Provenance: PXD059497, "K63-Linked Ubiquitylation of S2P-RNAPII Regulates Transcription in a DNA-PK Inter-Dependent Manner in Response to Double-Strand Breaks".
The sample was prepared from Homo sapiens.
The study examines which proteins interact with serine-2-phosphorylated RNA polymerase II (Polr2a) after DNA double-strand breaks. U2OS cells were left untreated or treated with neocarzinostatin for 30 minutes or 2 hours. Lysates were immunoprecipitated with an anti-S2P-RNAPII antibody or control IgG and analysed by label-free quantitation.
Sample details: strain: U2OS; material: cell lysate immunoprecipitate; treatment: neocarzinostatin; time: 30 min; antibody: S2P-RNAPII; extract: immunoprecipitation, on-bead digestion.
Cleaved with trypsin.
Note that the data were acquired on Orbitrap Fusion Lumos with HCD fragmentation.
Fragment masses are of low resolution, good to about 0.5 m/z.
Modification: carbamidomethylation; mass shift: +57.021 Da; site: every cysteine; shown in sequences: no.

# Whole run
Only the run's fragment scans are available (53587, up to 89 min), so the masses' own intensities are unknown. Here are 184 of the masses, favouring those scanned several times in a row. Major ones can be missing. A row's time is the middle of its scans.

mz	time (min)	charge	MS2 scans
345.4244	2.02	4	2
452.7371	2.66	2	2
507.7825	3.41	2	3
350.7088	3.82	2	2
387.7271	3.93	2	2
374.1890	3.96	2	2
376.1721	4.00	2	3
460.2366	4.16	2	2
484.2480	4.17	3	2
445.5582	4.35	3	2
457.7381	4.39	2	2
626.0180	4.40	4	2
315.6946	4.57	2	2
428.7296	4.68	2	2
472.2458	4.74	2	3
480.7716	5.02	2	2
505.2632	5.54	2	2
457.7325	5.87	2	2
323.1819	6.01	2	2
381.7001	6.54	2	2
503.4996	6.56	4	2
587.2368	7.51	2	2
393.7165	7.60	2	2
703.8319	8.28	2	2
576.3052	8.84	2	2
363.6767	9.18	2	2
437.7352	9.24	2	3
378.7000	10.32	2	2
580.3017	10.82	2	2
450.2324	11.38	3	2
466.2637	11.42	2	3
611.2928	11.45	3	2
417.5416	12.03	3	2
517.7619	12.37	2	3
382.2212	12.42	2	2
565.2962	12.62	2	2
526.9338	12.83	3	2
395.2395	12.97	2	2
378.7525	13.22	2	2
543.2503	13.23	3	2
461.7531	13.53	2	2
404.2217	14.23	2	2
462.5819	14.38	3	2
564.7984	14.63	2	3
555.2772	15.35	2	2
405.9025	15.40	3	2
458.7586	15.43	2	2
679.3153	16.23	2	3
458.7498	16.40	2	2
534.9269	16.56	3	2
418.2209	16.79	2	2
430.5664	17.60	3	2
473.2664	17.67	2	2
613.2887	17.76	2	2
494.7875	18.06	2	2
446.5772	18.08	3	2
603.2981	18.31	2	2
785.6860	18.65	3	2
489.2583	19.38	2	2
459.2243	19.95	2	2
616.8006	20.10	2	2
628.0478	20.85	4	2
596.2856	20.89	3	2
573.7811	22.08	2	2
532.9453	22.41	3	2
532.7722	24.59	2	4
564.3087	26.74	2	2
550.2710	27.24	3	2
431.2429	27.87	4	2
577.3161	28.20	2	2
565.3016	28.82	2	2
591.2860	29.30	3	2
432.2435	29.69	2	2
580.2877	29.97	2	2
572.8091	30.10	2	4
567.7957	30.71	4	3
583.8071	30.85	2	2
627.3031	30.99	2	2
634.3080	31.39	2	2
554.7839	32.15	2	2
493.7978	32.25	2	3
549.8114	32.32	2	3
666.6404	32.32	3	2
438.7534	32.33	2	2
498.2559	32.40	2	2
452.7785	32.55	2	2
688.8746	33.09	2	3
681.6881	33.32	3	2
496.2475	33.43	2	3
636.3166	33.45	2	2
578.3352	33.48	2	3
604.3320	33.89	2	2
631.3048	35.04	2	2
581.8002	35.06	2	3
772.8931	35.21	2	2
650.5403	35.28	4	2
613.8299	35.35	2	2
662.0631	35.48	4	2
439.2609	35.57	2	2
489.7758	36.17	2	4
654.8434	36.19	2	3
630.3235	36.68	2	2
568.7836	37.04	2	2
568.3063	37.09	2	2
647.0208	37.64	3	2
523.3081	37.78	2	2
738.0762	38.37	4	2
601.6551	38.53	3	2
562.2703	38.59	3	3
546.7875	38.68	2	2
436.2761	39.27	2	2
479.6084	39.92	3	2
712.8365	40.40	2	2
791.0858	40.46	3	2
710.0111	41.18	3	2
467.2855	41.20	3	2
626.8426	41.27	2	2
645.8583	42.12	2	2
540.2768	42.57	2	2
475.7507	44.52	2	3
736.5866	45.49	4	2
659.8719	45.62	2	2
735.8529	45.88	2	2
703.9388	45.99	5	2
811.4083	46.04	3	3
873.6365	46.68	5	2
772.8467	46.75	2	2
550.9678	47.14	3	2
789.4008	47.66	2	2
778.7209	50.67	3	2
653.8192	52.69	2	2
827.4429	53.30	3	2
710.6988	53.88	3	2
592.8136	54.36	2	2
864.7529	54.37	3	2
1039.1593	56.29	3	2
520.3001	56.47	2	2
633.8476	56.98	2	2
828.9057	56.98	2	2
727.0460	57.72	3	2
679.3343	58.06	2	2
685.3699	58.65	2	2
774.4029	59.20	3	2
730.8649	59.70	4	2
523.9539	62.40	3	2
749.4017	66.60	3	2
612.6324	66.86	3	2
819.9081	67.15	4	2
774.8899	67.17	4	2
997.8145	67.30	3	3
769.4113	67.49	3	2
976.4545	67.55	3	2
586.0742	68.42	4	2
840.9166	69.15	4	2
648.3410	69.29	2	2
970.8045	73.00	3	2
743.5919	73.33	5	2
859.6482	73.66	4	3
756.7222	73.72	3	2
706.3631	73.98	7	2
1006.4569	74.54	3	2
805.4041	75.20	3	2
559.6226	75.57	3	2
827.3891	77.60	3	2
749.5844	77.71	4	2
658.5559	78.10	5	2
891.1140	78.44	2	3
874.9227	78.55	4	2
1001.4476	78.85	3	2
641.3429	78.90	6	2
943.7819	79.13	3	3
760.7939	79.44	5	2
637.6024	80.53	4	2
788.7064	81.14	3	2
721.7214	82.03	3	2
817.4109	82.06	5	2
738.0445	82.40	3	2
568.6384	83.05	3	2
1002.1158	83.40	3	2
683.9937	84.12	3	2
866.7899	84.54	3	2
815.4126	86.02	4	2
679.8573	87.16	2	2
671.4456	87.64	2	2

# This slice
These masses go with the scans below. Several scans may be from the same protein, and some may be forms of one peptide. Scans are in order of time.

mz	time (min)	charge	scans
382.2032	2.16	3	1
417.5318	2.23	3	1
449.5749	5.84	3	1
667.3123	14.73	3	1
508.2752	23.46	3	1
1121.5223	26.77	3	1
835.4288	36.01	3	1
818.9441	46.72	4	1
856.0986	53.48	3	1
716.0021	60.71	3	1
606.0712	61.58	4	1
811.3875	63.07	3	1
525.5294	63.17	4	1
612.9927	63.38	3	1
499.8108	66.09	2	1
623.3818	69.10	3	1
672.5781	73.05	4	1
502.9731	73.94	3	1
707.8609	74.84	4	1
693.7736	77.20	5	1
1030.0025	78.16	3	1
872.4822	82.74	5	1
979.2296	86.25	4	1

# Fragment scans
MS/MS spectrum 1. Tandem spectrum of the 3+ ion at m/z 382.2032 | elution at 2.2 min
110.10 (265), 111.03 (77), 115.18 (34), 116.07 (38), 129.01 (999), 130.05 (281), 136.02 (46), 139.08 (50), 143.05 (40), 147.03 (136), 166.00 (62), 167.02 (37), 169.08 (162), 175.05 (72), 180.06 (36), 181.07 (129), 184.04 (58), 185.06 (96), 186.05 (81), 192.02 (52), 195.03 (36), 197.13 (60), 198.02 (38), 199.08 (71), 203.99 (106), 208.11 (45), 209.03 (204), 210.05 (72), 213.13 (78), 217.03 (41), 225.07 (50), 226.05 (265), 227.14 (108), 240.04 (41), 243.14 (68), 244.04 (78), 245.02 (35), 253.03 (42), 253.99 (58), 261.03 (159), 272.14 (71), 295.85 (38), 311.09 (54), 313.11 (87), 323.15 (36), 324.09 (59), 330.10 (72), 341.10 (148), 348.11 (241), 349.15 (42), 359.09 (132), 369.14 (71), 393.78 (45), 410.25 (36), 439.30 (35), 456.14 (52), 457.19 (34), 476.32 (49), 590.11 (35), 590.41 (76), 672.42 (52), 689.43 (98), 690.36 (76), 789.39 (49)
ID: DKDPVNKSGGK 99%
Annotation: y1 147.03, y2 203.99, y3 261.03, y4 348.11, y7 689.43, y8^2+ 393.78, b3 359.09, b4 456.14, y1-H2O 129.01, y4-H2O 330.10, b2-H2O 226.05, b3-H2O 341.10

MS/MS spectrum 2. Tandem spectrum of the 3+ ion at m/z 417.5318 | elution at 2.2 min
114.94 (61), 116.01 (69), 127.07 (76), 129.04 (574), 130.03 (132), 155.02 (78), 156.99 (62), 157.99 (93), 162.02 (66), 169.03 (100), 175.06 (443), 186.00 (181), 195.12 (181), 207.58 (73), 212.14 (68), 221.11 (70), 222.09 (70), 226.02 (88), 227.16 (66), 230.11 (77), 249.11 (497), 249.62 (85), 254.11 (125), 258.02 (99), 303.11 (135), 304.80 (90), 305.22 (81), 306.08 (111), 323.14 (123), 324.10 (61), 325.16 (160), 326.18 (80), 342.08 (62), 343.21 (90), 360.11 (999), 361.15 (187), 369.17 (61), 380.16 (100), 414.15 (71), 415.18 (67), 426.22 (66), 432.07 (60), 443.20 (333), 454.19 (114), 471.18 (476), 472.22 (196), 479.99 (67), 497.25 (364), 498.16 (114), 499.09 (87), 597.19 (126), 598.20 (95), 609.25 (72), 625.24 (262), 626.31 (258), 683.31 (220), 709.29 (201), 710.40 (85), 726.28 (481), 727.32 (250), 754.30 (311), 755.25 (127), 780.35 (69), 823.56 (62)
ID: RPCGPGEHGQR 99%
Annotation: y1 175.06, y2 303.11, y3 360.11, y4 497.25, y4^2+ 249.11, y6 683.31, y7 780.35, b2 254.11, b3 414.15, b3^2+ 207.58, b4 471.18, b6 625.24, b7 754.30, y1-H2O 156.99, y5-NH3 609.25, b4-NH3 454.19, a1 129.04, a4 443.20, y3 isotope 361.15, b4 isotope 472.22, y4 isotope 498.16, b7 isotope 755.25

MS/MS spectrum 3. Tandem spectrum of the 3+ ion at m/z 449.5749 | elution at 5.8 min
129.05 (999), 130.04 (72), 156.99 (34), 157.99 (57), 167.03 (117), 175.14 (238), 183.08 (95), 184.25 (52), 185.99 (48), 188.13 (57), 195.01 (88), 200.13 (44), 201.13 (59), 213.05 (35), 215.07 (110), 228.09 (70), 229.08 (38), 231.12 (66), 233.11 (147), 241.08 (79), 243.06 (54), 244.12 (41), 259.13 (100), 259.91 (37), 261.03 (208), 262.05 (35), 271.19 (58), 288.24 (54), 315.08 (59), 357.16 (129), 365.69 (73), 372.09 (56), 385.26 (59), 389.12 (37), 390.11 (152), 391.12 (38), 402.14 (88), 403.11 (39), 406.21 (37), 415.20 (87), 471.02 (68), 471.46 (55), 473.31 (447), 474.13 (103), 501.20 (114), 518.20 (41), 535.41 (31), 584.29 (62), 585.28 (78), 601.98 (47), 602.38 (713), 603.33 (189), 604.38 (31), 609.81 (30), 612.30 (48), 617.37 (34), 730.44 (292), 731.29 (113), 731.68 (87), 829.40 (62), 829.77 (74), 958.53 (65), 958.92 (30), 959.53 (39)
ID: KMEEVKEANIR 99%
Annotation: y1 175.14, y2 288.24, y3 402.14, y4 473.31, y5 602.38, y6 730.44, y6^2+ 365.69, y7^2+ 415.20, y8 958.53, y10^2+ 609.81, b3 389.12, b3^2+ 195.01, b4 518.20, b5 617.37, y3-NH3 385.26, y5-H2O 584.29, y5-NH3 585.28, b4-NH3 501.20, y4 isotope 474.13, y5 isotope 603.33, y6 isotope 731.29

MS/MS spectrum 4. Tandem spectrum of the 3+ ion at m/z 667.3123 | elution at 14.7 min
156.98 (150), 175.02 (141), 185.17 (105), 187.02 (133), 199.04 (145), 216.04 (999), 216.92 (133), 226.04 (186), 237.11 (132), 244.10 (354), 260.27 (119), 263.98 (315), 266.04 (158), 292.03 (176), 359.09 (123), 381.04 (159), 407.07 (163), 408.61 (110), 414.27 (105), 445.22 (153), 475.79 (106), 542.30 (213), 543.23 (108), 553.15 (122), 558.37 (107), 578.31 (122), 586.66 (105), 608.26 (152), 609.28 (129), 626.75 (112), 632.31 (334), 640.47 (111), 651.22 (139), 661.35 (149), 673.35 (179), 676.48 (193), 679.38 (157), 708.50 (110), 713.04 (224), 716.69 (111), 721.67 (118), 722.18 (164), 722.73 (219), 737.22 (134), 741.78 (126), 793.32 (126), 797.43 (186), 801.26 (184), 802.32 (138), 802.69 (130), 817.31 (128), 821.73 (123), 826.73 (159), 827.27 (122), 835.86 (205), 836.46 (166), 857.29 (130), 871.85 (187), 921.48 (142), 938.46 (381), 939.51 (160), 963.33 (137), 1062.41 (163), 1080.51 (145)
ID: CMDKDSPEVHQDLNALK 99%
Annotation: y2 260.27, y4 445.22, y5 558.37, y6 673.35, y7 801.26, y8 938.46, y11^2+ 632.31, y14^2+ 797.43, b2 292.03, b3 407.07, b6 737.22, b8 963.33, b9 1062.41, b12^2+ 721.67, y8-NH3 921.48, a2 263.98, precursor-H2O^3+ 661.35, y8 isotope 939.51

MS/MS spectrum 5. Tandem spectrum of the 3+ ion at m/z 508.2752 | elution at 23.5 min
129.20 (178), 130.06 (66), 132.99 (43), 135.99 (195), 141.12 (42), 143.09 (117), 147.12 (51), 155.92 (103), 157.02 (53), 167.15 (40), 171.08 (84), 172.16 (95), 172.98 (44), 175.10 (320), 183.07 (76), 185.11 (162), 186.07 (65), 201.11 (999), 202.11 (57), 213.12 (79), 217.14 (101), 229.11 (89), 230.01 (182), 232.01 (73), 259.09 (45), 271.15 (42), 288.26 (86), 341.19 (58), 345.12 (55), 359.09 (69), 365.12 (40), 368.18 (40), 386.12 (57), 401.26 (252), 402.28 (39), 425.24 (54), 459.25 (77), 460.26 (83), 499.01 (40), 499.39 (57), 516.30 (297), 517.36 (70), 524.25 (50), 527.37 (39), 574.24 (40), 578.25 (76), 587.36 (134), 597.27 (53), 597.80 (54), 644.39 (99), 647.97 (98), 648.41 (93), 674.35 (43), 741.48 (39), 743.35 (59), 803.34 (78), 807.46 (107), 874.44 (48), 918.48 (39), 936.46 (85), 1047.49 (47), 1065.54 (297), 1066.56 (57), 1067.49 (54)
ID: DITKEEYKDILR 50% / EVTKEEYKDILR 35%
Annotation, taking the likeliest candidate: y1 175.10, y2 288.26, y3 401.26, y4 516.30, y5 644.39, y6 807.46, y7 936.46, y8 1065.54, y9^2+ 597.27, y10^2+ 647.97, b2 229.11, b4^2+ 230.01, b5 587.36, y2-NH3 271.15, y7-H2O 918.48, y8-H2O 1047.49, a2 201.11, y7-NH3^2+ or y7-H2O^2+ 460.26, Imm-Y 135.99, y3 isotope 402.28, y4 isotope 517.36, y8 isotope 1066.56

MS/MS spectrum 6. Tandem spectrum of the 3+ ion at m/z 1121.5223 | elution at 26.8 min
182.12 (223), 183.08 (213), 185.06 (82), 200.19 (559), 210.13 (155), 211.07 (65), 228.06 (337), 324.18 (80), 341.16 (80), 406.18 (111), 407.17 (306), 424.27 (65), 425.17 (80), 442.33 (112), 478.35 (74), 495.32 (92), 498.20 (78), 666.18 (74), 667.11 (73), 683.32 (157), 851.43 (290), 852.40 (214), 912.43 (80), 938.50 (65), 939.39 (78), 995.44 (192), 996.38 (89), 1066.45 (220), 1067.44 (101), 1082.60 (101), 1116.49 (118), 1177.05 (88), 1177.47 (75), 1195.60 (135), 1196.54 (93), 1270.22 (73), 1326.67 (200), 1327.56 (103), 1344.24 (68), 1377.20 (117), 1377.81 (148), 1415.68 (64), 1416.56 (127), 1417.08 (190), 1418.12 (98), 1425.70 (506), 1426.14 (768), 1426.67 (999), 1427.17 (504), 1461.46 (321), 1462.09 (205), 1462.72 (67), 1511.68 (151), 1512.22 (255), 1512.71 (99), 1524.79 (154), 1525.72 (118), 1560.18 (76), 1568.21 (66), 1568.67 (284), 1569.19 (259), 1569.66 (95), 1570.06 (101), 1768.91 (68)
ID: QVLTAPGSAGQPRSEDEDSLEEAGSPAPGPCPR 99%
Annotation: y6 683.32, y8 851.43, y9 938.50, y10 995.44, y10^2+ 498.20, y11 1066.45, y12 1195.60, y15 1524.79, y17 1768.91, y22^2+ 1177.05, y27^2+ 1377.20, y28^2+ 1425.70, y29^2+ 1461.46, y30^2+ 1511.68, y31^2+ 1568.67, b2 228.06, b3 341.16, b4 442.33, y28-H2O^2+ 1416.56, b2-H2O 210.13, b3-NH3 324.18, b4-H2O 424.27, b4-NH3 425.17, b5-H2O 495.32, b15-NH3 1462.72, a2 200.19, y10 isotope 996.38, y11 isotope 1067.44, y12 isotope 1196.54, y15 isotope 1525.72

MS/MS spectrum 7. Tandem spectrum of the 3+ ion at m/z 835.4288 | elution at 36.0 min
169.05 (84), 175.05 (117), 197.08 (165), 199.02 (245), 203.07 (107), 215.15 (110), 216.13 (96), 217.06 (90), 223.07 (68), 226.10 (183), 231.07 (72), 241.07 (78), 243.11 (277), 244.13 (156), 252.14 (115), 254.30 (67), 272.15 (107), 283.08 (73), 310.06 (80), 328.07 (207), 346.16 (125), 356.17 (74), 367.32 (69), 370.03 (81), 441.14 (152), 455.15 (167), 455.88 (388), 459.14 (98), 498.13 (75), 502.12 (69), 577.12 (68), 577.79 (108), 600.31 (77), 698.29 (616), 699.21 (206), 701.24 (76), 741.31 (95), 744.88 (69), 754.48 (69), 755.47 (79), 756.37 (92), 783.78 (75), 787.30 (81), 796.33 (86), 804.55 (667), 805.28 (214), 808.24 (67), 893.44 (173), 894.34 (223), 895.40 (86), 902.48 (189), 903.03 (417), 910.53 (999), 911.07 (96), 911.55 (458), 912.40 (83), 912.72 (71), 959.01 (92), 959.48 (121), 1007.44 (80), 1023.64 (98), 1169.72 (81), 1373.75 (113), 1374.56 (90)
ID: ESELELPVPGAGGDGADPGLSKRPR 99%
Annotation: y1 175.05, y2 272.15, y6 756.37, y8 910.53, y17^2+ 804.55, y19^2+ 902.48, y20^2+ 959.48, y21^2+ 1023.64, b3 346.16, b4 459.14, b6 701.24, y2-H2O 254.30, b2-H2O 199.02, b3-H2O 328.07, b4-H2O 441.14, y8^2+ or y14-H2O^3+ 455.88, y8-NH3 or y19-H2O^2+ 893.44

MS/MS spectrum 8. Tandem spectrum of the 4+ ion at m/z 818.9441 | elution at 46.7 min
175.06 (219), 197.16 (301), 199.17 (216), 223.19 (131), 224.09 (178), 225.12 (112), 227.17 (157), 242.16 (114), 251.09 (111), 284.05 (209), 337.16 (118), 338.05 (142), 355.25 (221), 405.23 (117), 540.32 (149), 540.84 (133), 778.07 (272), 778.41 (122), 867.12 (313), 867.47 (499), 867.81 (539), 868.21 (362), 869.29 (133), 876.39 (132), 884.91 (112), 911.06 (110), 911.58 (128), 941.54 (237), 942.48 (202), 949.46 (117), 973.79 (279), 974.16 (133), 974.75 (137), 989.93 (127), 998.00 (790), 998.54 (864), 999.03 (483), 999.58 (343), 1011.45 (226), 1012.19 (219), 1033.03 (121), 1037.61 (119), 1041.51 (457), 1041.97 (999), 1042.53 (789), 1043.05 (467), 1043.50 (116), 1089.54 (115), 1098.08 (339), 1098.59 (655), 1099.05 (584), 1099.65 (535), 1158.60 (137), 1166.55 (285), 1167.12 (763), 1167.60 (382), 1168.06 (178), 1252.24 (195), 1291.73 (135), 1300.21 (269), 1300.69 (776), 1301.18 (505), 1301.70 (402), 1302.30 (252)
ID: KLISTMPGIHLSPEQQQQQLQSLREQVR 90%
Annotation: y1 175.06, y14^2+ 884.91, y15^2+ 949.46, y16^2+ 998.00, y17^2+ 1041.97, y18^2+ 1098.08, y19^2+ 1166.55, y19^3+ 778.41, y22^2+ 1300.69, y22^3+ 867.47, y23^3+ 911.06, y25^3+ 973.79, y26^3+ 1011.45, b2 242.16, b3 355.25, b9 941.54, b2-H2O 224.09

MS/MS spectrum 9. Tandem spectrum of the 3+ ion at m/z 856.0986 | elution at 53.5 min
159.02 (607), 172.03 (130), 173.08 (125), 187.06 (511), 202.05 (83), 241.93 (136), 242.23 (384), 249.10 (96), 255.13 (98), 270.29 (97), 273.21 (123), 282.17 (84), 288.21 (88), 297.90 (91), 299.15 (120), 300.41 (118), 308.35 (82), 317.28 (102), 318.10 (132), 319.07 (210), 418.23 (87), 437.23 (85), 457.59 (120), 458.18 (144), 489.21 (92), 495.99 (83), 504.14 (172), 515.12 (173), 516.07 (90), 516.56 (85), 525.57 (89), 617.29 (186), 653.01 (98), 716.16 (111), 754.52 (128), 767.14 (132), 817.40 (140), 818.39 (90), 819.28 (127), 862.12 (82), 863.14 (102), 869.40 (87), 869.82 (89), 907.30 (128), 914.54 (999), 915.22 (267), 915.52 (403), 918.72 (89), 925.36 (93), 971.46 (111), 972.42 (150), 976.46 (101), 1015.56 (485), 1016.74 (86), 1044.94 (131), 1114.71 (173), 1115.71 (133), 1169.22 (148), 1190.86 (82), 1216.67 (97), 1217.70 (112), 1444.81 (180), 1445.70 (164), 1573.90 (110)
ID: SVLQYNSAMKNDTVTPAELSELR 99%
Annotation: y2 288.21, y4 504.14, y5 617.29, y7 817.40, y8 914.54, y9 1015.56, y10 1114.71, y13 1444.81, y21^2+ 1190.86, b2 187.06, b3-H2O 282.17, b9-H2O 976.46, a2 159.02, y7 isotope 818.39, y9 isotope 1016.74, y10 isotope 1115.71, y13 isotope 1445.70

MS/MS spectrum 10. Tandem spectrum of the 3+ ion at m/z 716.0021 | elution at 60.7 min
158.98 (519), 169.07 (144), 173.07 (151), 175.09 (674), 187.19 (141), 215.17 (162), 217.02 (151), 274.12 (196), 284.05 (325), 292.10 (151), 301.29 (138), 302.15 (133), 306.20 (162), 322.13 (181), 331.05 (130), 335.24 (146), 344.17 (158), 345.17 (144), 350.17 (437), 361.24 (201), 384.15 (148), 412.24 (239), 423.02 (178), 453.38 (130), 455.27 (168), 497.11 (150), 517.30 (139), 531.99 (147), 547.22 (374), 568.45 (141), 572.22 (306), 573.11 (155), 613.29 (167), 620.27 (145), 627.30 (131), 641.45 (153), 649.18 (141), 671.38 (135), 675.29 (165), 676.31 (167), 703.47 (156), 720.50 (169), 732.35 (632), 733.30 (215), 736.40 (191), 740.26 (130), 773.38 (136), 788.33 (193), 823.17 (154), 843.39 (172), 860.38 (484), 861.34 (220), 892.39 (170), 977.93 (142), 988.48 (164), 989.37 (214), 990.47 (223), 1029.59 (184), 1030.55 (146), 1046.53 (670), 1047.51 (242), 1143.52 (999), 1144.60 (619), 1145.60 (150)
ID: YKYWFSQPGEQGQWWR 99%
Annotation: y1 175.09, y2 361.24, y3 547.22, y4 675.29, y5 732.35, y6 860.38, y7 989.37, y8 1046.53, y9 1143.52, y9^2+ 572.22, b2 292.10, b3 455.27, b5 788.33, b12^2+ 736.40, y2-NH3 344.17, y6-NH3 843.39, a4 613.29, b2-H2O or y3^2+ 274.12, Imm-W 158.98, y5 isotope 733.30, y6 isotope 861.34, y8 isotope 1047.51, y9 isotope 1144.60

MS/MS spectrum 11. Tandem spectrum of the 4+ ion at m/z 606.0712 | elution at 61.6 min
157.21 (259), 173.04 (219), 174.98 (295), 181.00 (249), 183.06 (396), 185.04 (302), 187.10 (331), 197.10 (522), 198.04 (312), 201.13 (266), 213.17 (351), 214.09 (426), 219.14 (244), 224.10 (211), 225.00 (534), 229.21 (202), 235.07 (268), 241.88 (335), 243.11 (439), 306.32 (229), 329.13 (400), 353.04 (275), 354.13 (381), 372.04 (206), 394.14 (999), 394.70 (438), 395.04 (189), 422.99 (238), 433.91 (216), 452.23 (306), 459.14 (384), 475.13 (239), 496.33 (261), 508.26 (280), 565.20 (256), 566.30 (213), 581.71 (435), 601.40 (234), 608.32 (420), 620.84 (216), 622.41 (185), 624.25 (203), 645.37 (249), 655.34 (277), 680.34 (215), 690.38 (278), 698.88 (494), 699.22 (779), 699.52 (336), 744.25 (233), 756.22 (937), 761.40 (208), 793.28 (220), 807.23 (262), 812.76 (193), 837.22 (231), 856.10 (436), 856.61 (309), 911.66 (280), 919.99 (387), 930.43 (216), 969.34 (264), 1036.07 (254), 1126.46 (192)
ID: QLEVLQSINPHFLDGRDINGR 99%
Annotation: y1 174.98, y4 459.14, y9^2+ 508.26, y10^2+ 581.71, y12^2+ 699.22, y13^2+ 756.22, y14^2+ 812.76, y15^2+ 856.10, y16^2+ 919.99, b17^3+ 655.34, b2-H2O 224.10, a2 or y2-H2O 214.09

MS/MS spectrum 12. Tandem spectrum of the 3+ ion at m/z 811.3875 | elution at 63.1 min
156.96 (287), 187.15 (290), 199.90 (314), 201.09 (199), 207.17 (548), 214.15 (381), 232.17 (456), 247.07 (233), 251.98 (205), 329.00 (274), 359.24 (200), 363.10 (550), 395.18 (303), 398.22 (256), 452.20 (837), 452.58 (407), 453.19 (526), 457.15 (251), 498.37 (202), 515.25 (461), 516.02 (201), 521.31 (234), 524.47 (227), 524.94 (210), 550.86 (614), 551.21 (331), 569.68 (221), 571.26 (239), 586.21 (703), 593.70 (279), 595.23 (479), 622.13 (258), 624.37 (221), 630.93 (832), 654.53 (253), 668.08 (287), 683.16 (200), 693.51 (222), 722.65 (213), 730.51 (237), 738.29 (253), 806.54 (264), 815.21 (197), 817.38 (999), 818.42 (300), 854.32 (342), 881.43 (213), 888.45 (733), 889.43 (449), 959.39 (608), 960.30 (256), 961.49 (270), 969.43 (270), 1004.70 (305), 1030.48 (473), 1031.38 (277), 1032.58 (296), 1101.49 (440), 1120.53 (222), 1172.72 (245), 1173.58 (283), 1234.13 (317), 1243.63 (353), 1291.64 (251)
ID: YAQPATATAATAAAAAAAAYSDGYGR 99%
Annotation: y2 232.17, y3 395.18, y4 452.20, y7 817.38, y8 888.45, y9 959.39, y10 1030.48, y11 1101.49, y13 1243.63, y15^2+ 693.51, y18^2+ 815.21, b3 363.10, b11^2+ 524.47, b13^2+ 595.23, b14^2+ 630.93, y2-H2O 214.15, b25-H2O^2+ 1120.53, a2 207.17, b14-H2O^2+ or y13^2+ 622.13, y7 isotope 818.42, y8 isotope 889.43, y9 isotope 960.30, y10 isotope 1031.38

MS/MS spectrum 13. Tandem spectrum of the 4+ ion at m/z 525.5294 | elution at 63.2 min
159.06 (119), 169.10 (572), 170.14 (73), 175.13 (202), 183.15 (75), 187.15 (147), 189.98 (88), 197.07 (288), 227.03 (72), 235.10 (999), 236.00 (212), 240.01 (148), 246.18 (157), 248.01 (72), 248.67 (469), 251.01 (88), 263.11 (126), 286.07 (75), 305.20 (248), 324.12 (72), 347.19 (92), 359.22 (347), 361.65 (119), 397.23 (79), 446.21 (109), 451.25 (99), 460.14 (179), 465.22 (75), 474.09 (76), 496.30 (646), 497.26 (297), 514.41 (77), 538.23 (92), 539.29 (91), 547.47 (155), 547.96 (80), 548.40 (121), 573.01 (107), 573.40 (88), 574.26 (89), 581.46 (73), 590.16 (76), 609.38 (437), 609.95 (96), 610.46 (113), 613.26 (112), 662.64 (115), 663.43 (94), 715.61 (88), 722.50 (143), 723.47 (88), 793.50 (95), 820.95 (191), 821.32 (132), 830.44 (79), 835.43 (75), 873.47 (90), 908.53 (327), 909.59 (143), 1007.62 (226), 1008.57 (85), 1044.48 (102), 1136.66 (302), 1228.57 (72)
ID: YVPVSCEKEVDALLHLAR 99%
Annotation: y1 175.13, y2 246.18, y3 359.22, y4 496.30, y4^2+ 248.67, y5 609.38, y5^2+ 305.20, y6 722.50, y7 793.50, y7^2+ 397.23, y8 908.53, y9 1007.62, y10 1136.66, y12^3+ 465.22, y14^2+ 820.95, y14^3+ 547.96, b2 263.11, b7 835.43, a2 235.10, b9-NH3^2+ or b9-H2O^2+ 538.23, y8 isotope 909.59, y9 isotope 1008.57

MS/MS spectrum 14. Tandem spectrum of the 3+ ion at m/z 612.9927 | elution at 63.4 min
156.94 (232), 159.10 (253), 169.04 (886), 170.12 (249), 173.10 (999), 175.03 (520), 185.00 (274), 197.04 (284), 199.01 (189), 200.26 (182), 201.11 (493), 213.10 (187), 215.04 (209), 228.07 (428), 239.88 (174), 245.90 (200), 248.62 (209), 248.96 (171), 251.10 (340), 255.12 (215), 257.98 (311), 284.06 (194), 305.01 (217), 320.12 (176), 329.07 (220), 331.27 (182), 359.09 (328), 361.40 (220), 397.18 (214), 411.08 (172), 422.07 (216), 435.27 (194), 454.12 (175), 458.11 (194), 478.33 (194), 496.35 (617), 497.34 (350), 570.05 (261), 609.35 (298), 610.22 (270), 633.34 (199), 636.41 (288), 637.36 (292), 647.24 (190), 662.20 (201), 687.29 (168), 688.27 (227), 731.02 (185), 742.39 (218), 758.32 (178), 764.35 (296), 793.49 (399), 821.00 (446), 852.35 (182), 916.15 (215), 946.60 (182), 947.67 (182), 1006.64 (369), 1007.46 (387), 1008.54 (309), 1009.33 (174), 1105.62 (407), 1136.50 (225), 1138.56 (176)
Against scan 13, the neutral mass is about 262.13 Da lighter. Shared peaks include scan 13's y4, y4^2+, y5, y7, y7^2+, y9, y10 and y14^2+.
ID: PVSCEKEVDALLHLAR 99%
Annotation: y1 175.03, y2 245.90, y3 359.09, y4 496.35, y4^2+ 248.62, y5 609.35, y7 793.49, y7^2+ 397.18, y9 1007.46, y10 1136.50, y11^2+ 633.34, y14^2+ 821.00, b2 197.04, b3 284.06, y1-H2O 156.94, y2-H2O 228.07, b13-H2O^2+ 731.02, a2 169.04, y9 isotope 1008.54

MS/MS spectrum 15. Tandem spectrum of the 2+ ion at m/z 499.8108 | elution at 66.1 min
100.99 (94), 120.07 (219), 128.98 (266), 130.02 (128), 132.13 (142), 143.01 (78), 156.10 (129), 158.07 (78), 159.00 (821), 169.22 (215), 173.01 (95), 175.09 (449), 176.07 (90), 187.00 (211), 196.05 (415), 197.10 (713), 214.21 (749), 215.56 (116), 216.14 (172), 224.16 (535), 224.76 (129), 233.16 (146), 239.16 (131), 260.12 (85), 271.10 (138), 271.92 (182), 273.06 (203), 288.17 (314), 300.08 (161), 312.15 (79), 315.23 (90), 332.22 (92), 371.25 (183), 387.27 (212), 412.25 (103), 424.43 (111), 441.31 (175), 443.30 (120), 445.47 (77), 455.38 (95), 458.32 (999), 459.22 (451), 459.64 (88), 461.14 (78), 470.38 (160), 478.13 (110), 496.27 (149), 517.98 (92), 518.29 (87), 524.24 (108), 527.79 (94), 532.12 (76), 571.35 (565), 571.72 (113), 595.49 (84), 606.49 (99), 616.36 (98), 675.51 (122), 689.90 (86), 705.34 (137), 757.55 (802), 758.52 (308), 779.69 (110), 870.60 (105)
ID: KLWLSVPR 99%
Annotation: y1 175.09, y3 371.25, y4 458.32, y5 571.35, y6 757.55, y7 870.60, y1-NH3 158.07, b2-H2O 224.16, a2 214.21, Imm-W 159.00, y6 isotope 758.52

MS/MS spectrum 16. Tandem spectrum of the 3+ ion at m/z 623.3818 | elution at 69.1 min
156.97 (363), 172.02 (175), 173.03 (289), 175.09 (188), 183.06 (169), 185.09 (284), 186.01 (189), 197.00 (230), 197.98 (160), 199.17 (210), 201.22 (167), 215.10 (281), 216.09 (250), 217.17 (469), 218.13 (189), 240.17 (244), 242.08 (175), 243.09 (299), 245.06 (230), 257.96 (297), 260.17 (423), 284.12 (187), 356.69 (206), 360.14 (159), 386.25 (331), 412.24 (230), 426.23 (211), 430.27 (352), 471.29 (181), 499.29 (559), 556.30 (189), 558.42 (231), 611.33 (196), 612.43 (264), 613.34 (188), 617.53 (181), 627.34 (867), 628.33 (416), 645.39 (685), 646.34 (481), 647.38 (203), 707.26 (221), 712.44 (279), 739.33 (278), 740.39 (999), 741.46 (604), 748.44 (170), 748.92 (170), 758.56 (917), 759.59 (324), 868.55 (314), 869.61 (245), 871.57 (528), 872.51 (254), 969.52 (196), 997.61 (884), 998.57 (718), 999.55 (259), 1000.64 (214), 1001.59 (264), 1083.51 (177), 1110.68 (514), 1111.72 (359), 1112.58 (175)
ID: GSLARAALQELLSKGLIK 99%
Annotation: y2 260.17, y4 430.27, y5 558.42, y6 645.39, y7 758.56, y8 871.57, b6 556.30, b7 627.34, b8 740.39, b9 868.55, b10 997.61, b10^2+ 499.29, b11 1110.68, b15^2+ 748.44, y4-H2O 412.24, b3-H2O 240.17, a8 712.44, b5^2+ or y2-NH3 243.09, b12^2+ or y11-H2O^2+ 612.43, precursor-H2O^3+ 617.53, b7 isotope 628.33, b8 isotope 741.46, y7 isotope 759.59, y8 isotope 872.51, b10 isotope 998.57, b11 isotope 1111.72

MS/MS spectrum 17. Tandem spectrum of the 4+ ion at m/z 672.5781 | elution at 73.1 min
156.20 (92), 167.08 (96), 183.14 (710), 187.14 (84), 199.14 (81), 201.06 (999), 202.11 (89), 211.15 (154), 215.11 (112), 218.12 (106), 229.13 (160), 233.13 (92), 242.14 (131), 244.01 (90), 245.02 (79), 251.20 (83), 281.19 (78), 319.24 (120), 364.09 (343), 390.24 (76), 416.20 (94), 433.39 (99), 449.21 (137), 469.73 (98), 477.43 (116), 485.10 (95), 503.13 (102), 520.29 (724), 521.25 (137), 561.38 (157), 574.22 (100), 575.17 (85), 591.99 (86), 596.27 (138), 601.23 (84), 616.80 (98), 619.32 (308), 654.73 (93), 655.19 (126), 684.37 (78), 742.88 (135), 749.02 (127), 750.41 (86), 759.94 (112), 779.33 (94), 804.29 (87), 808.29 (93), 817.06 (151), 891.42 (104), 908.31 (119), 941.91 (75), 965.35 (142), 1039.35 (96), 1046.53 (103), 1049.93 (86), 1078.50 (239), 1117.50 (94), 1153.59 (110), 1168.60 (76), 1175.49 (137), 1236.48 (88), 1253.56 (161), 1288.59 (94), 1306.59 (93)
ID: EVPEHITEEELKTLMECVSNTAK 99%
Annotation: y2 218.12, y3 319.24, y5 520.29, y6 619.32, y7 779.33, y7^2+ 390.24, y8 908.31, y9 1039.35, y11 1253.56, y16^2+ 941.91, y19^2+ 1117.50, b2 229.13, b11 1306.59, y4-NH3 416.20, y8-NH3 891.42, b2-H2O 211.15, b5-H2O 574.22, b9-H2O 1046.53, b10-H2O 1175.49, b11-H2O 1288.59, a2 201.06, y5 isotope 521.25

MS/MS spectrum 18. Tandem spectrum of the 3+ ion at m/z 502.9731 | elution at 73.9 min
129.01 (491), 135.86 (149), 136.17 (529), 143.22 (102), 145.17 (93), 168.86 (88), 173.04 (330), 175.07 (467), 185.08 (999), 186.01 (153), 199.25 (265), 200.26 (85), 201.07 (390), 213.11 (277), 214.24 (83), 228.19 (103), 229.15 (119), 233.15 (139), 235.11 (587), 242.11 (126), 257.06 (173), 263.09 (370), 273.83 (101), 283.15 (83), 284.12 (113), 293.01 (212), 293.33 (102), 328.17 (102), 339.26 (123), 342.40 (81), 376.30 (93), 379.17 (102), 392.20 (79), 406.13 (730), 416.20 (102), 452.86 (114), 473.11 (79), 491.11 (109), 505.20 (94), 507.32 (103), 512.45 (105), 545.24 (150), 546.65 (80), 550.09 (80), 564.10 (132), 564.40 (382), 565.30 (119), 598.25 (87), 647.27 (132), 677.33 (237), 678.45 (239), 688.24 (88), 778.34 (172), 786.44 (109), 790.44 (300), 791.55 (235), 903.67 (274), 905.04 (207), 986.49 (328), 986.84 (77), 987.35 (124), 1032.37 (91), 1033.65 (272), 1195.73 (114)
ID: VLVYELLLGKGFR 99%
Annotation: y1 175.07, y3 379.17, y4 507.32, y5 564.40, y6 677.33, y6^2+ 339.26, y7 790.44, y8 903.67, y10 1195.73, y10^2+ 598.25, b2 213.11, b7^2+ 416.20, a2 185.08, a3 284.12, Imm-Y 136.17, y5 isotope 565.30

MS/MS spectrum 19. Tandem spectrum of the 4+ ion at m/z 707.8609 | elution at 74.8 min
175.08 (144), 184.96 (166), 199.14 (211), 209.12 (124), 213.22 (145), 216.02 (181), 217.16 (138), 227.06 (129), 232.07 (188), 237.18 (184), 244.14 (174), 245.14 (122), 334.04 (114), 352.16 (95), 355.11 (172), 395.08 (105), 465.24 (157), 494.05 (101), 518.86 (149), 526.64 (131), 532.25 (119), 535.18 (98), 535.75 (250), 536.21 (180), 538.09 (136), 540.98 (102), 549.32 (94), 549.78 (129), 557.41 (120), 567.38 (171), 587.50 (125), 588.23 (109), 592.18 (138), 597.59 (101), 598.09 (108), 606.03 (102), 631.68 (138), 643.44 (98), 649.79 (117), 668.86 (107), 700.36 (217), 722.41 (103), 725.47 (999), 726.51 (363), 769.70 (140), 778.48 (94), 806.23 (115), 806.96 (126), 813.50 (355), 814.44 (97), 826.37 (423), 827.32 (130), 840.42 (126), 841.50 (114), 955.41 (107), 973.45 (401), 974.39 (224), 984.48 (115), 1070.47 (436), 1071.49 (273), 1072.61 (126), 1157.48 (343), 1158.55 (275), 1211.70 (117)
ID: HVDYKNVQLLSQFVSPFTGCIYGR 99%
Annotation: y1 175.08, y2 232.07, y3 395.08, y6 725.47, y7 826.37, y8 973.45, y9 1070.47, y9^2+ 535.75, y10 1157.48, b2 237.18, b3 352.16, b5 643.44, b8 984.48, b9^2+ 549.32, b10^2+ 606.03, y8-H2O 955.41, a2 209.12, y6 isotope 726.51, y7 isotope 827.32, y8 isotope 974.39, y9 isotope 1071.49, y10 isotope 1158.55

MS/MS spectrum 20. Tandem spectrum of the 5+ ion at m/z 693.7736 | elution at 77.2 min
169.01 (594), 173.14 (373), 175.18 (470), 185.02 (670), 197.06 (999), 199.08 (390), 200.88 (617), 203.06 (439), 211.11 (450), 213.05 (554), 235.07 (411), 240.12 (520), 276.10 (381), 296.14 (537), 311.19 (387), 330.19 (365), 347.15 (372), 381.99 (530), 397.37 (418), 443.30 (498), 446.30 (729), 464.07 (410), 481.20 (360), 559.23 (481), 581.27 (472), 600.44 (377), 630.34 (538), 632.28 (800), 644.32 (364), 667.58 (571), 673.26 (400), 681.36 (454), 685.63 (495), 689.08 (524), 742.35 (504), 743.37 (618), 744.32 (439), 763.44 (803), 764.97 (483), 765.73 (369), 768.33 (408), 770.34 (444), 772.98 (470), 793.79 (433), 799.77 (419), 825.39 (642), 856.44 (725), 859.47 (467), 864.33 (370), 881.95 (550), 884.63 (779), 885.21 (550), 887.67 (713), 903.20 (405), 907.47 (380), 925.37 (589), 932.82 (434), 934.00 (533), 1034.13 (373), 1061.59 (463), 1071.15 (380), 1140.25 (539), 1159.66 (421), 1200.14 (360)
ID: KVQSDGQIVLVDDWIKLQISHEAAACITGLR picked at isotope +1 85%
Annotation: y1 175.18, y4 446.30, y5 559.23, y10 1061.59, y16^2+ 884.63, b4 443.30, b7 743.37, b8 856.44

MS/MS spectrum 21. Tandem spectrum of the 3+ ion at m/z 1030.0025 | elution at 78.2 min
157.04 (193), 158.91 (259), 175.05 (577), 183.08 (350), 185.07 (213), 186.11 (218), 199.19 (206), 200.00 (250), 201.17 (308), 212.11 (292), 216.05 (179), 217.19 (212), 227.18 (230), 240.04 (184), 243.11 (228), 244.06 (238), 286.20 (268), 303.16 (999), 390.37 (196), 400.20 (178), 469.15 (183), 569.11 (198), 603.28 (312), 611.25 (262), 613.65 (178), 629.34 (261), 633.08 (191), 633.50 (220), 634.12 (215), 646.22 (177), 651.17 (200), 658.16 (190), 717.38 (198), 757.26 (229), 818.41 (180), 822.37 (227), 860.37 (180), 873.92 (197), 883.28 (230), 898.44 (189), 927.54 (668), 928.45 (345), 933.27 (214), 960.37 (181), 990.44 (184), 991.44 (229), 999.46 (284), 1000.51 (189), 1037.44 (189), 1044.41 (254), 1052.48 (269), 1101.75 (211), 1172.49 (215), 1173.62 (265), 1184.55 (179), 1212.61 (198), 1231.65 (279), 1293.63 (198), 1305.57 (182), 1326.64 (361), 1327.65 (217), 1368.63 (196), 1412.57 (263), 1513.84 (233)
ID: unknown

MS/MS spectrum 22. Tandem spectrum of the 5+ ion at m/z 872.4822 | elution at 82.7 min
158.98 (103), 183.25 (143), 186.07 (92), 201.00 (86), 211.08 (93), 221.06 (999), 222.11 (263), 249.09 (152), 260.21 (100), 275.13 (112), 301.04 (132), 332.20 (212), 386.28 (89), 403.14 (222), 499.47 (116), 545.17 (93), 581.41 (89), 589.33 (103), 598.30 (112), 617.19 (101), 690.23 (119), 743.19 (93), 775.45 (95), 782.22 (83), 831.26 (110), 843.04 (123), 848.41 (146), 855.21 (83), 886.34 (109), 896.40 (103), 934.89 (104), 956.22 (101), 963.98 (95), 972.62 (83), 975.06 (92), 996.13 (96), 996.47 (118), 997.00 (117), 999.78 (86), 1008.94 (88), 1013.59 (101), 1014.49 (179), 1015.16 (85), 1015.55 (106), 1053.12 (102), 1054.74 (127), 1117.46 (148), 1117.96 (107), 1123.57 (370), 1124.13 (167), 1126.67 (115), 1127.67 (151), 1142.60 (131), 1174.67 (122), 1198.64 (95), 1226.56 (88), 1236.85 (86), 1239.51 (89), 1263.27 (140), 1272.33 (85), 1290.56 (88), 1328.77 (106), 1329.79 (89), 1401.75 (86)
ID: TFEGNLTTKPINGAIFIFNPRTGQLFLKIIHTSVWAGQK 98%
Annotation: y2 275.13, y3 332.20, y4 403.14, y5 589.33, y7 775.45, y9 1013.59, y10 1126.67, y11 1239.51, y24^2+ 1401.75, y26^3+ 996.13, y27^3+ 1015.16, b2 249.09, b10^2+ 545.17, y9-NH3 996.47, b23-H2O^2+ 1236.85, a2 221.06, a11 1174.67, Imm-W 158.98

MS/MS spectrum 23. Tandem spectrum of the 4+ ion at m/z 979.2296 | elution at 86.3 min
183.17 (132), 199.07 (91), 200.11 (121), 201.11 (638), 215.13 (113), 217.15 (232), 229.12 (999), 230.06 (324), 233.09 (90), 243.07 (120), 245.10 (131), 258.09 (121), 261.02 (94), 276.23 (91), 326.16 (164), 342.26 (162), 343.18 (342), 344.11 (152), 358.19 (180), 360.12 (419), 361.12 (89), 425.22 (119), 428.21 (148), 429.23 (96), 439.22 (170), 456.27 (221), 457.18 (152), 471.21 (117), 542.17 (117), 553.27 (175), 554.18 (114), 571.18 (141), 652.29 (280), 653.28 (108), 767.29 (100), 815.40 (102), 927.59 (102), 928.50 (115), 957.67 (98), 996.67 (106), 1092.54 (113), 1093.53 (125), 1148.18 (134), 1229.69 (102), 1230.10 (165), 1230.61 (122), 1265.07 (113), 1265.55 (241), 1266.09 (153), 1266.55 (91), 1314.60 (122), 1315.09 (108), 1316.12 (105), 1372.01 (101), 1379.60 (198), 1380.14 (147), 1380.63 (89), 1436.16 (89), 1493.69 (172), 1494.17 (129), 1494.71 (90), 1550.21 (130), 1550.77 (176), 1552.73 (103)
ID: no reliable match

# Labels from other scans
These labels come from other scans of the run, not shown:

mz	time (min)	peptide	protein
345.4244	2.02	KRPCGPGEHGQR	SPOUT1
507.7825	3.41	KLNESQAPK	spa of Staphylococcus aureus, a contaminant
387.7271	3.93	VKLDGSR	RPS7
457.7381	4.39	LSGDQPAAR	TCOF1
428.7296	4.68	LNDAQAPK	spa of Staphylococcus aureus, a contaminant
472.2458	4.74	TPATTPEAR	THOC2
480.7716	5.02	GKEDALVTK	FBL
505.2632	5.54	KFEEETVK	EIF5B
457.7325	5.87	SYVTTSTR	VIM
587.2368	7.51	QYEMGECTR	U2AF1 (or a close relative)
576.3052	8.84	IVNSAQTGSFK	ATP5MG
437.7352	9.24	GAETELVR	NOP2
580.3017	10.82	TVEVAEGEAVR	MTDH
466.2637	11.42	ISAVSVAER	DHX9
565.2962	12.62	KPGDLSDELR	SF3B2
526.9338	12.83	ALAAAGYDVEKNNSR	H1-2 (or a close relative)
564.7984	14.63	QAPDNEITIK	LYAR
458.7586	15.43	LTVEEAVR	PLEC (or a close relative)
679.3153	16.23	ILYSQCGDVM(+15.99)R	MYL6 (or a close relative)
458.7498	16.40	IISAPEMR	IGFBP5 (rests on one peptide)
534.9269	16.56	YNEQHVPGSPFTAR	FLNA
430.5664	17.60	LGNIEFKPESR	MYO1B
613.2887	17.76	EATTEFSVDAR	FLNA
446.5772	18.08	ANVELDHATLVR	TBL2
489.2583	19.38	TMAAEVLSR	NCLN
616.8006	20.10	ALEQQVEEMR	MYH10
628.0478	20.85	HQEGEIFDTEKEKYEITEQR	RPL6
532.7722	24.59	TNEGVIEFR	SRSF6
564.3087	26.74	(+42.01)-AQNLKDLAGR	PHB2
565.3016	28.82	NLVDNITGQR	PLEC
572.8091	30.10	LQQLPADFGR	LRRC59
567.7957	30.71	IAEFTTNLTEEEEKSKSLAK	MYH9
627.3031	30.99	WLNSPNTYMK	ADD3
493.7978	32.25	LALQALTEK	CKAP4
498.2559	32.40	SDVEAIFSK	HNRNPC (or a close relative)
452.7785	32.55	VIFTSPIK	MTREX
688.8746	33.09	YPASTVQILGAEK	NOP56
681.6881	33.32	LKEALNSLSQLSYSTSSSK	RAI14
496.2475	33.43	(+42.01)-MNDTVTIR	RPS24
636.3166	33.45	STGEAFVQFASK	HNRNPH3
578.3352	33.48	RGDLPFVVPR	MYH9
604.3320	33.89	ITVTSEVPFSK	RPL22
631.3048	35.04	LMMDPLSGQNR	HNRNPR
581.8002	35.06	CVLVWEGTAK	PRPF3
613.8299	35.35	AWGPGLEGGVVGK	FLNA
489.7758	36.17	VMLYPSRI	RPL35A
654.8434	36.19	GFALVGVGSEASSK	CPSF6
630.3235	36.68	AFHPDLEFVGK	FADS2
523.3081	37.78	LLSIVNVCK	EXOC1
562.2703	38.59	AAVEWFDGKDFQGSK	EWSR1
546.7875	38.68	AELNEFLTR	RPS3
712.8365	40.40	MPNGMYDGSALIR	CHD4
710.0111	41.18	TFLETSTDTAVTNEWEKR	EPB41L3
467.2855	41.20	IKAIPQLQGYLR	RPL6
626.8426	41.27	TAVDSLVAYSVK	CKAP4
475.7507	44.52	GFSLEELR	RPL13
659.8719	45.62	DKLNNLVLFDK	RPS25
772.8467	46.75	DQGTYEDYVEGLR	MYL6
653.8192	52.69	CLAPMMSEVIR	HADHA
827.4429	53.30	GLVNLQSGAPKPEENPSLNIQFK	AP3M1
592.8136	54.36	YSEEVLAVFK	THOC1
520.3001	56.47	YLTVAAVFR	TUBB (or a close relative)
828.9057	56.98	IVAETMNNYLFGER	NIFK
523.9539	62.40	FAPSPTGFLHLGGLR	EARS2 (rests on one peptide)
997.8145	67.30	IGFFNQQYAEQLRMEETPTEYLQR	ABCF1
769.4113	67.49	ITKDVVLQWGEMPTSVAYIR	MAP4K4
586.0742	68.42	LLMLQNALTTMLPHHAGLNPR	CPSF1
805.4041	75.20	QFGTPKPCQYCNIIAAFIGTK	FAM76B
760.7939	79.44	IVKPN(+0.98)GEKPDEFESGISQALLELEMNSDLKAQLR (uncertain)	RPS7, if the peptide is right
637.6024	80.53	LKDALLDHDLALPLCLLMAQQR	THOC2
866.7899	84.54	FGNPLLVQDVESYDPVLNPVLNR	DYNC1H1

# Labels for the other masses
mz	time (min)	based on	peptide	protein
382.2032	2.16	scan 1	DKDPVNKSGGK	RPS25
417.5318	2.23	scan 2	RPCGPGEHGQR	SPOUT1
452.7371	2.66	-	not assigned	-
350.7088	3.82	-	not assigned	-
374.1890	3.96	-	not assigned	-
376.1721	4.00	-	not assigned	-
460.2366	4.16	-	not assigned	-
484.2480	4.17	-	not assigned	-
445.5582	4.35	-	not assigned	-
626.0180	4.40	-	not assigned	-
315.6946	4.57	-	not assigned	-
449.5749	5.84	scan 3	KMEEVKEANIR	PARP1
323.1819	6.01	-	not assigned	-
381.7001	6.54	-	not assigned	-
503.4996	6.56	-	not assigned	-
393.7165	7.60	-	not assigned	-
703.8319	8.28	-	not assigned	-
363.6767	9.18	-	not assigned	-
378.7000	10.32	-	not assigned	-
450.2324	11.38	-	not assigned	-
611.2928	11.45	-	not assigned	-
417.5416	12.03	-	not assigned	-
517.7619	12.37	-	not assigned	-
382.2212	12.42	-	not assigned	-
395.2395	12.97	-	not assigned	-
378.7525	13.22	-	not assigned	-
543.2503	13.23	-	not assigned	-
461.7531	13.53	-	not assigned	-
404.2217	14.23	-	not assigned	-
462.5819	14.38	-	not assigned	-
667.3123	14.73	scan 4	CMDKDSPEVHQDLNALK	MED9
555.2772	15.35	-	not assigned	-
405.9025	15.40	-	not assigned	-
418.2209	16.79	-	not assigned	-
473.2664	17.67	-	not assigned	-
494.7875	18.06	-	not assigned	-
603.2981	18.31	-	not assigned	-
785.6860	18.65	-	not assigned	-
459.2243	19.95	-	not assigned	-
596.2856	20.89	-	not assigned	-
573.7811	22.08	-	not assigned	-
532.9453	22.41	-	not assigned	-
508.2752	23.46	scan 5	DITKEEYKDILR (uncertain)	-
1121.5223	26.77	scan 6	QVLTAPGSAGQPRSEDEDSLEEAGSPAPGPCPR	KLHDC4
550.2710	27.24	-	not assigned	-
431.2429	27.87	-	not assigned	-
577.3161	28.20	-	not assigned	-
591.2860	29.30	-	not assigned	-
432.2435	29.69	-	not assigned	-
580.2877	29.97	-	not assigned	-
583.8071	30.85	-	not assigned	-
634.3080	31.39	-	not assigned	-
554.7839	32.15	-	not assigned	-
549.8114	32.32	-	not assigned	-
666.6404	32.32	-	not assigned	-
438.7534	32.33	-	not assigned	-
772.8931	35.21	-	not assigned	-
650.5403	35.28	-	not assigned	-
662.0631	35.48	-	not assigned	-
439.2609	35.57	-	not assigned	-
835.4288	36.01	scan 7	ESELELPVPGAGGDGADPGLSKRPR	RBFOX2
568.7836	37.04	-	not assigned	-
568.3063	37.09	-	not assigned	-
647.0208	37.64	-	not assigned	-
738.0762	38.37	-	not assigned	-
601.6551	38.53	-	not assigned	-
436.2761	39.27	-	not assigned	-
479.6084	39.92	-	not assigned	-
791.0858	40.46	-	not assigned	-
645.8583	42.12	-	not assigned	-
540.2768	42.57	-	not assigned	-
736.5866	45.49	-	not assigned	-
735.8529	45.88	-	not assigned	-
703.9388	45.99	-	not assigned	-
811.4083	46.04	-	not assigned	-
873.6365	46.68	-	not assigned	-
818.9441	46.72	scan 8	KLISTMPGIHLSPEQQQQQLQSLREQVR	MED9
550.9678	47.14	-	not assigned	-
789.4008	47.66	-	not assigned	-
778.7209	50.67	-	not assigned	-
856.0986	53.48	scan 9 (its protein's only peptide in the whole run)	SVLQYNSAMKNDTVTPAELSELR	PI4KA (rests on one peptide)
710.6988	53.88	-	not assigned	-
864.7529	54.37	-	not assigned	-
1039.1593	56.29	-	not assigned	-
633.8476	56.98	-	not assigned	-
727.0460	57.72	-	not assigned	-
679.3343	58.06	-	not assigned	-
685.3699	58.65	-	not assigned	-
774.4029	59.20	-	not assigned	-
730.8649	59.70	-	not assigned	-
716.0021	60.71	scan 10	YKYWFSQPGEQGQWWR	LMF2
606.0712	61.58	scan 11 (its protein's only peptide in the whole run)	QLEVLQSINPHFLDGRDINGR	CCNB2 (rests on one peptide)
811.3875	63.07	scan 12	YAQPATATAATAAAAAAAAYSDGYGR	RBFOX2 (or a close relative)
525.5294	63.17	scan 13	YVPVSCEKEVDALLHLAR	KIFC1
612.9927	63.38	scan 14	PVSCEKEVDALLHLAR	KIFC1
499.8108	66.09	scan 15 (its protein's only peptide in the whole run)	KLWLSVPR	TRDMT1 (rests on one peptide)
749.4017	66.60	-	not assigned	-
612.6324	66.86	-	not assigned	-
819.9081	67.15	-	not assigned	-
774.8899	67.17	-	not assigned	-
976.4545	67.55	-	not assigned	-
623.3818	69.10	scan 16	GSLARAALQELLSKGLIK	RPS25
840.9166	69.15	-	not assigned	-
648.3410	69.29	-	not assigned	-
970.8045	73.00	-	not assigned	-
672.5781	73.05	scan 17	EVPEHITEEELKTLMECVSNTAK	TRMT10C
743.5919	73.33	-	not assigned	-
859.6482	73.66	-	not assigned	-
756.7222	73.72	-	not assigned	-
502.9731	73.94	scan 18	VLVYELLLGKGFR	NSUN5
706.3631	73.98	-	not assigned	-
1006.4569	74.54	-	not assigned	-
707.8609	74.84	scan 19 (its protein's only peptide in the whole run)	HVDYKNVQLLSQFVSPFTGCIYGR	MRPS18C (rests on one peptide)
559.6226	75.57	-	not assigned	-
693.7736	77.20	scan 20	KVQSDGQIVLVDDWIKLQISHEAAACITGLR picked at isotope +1	DHX9
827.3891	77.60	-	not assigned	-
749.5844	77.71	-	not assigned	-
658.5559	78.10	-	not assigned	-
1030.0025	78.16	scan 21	not assigned	-
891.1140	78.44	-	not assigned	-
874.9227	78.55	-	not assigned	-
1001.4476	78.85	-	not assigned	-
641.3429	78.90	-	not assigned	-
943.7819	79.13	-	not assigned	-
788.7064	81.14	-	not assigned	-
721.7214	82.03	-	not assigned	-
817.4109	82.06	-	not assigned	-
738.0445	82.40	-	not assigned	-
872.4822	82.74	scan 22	TFEGNLTTKPINGAIFIFNPRTGQLFLKIIHTSVWAGQK	PRPF8
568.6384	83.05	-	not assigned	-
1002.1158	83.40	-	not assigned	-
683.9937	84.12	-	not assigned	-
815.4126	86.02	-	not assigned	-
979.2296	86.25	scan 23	not assigned	-
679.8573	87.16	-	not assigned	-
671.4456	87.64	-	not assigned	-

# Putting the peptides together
- Scans 1 and 16: 2 peptides of Small ribosomal subunit protein eS25 (RPS25, P62851). These scans cover residues 19-29 and 81-98 of its 125 residues.
- Scans 4 and 8: 2 peptides of Mediator of RNA polymerase II transcription subunit 9 (MED9, Q9NWA0). These scans cover residues 75-91 and 99-126 of its 146 residues.
- Scans 7 and 12: 2 peptides of Isoform 6 of RNA binding protein fox-1 homolog 2 (RBFOX2, O43251-6). These scans cover residues 25-49 and 390-415 of its 450 residues. 1 of the peptides could also come from a close relative.
- Scans 13 and 14: 2 peptides of Kinesin-like protein KIFC1 (KIFC1, Q9BW19). These scans cover residues 504-521 of its 673 residues.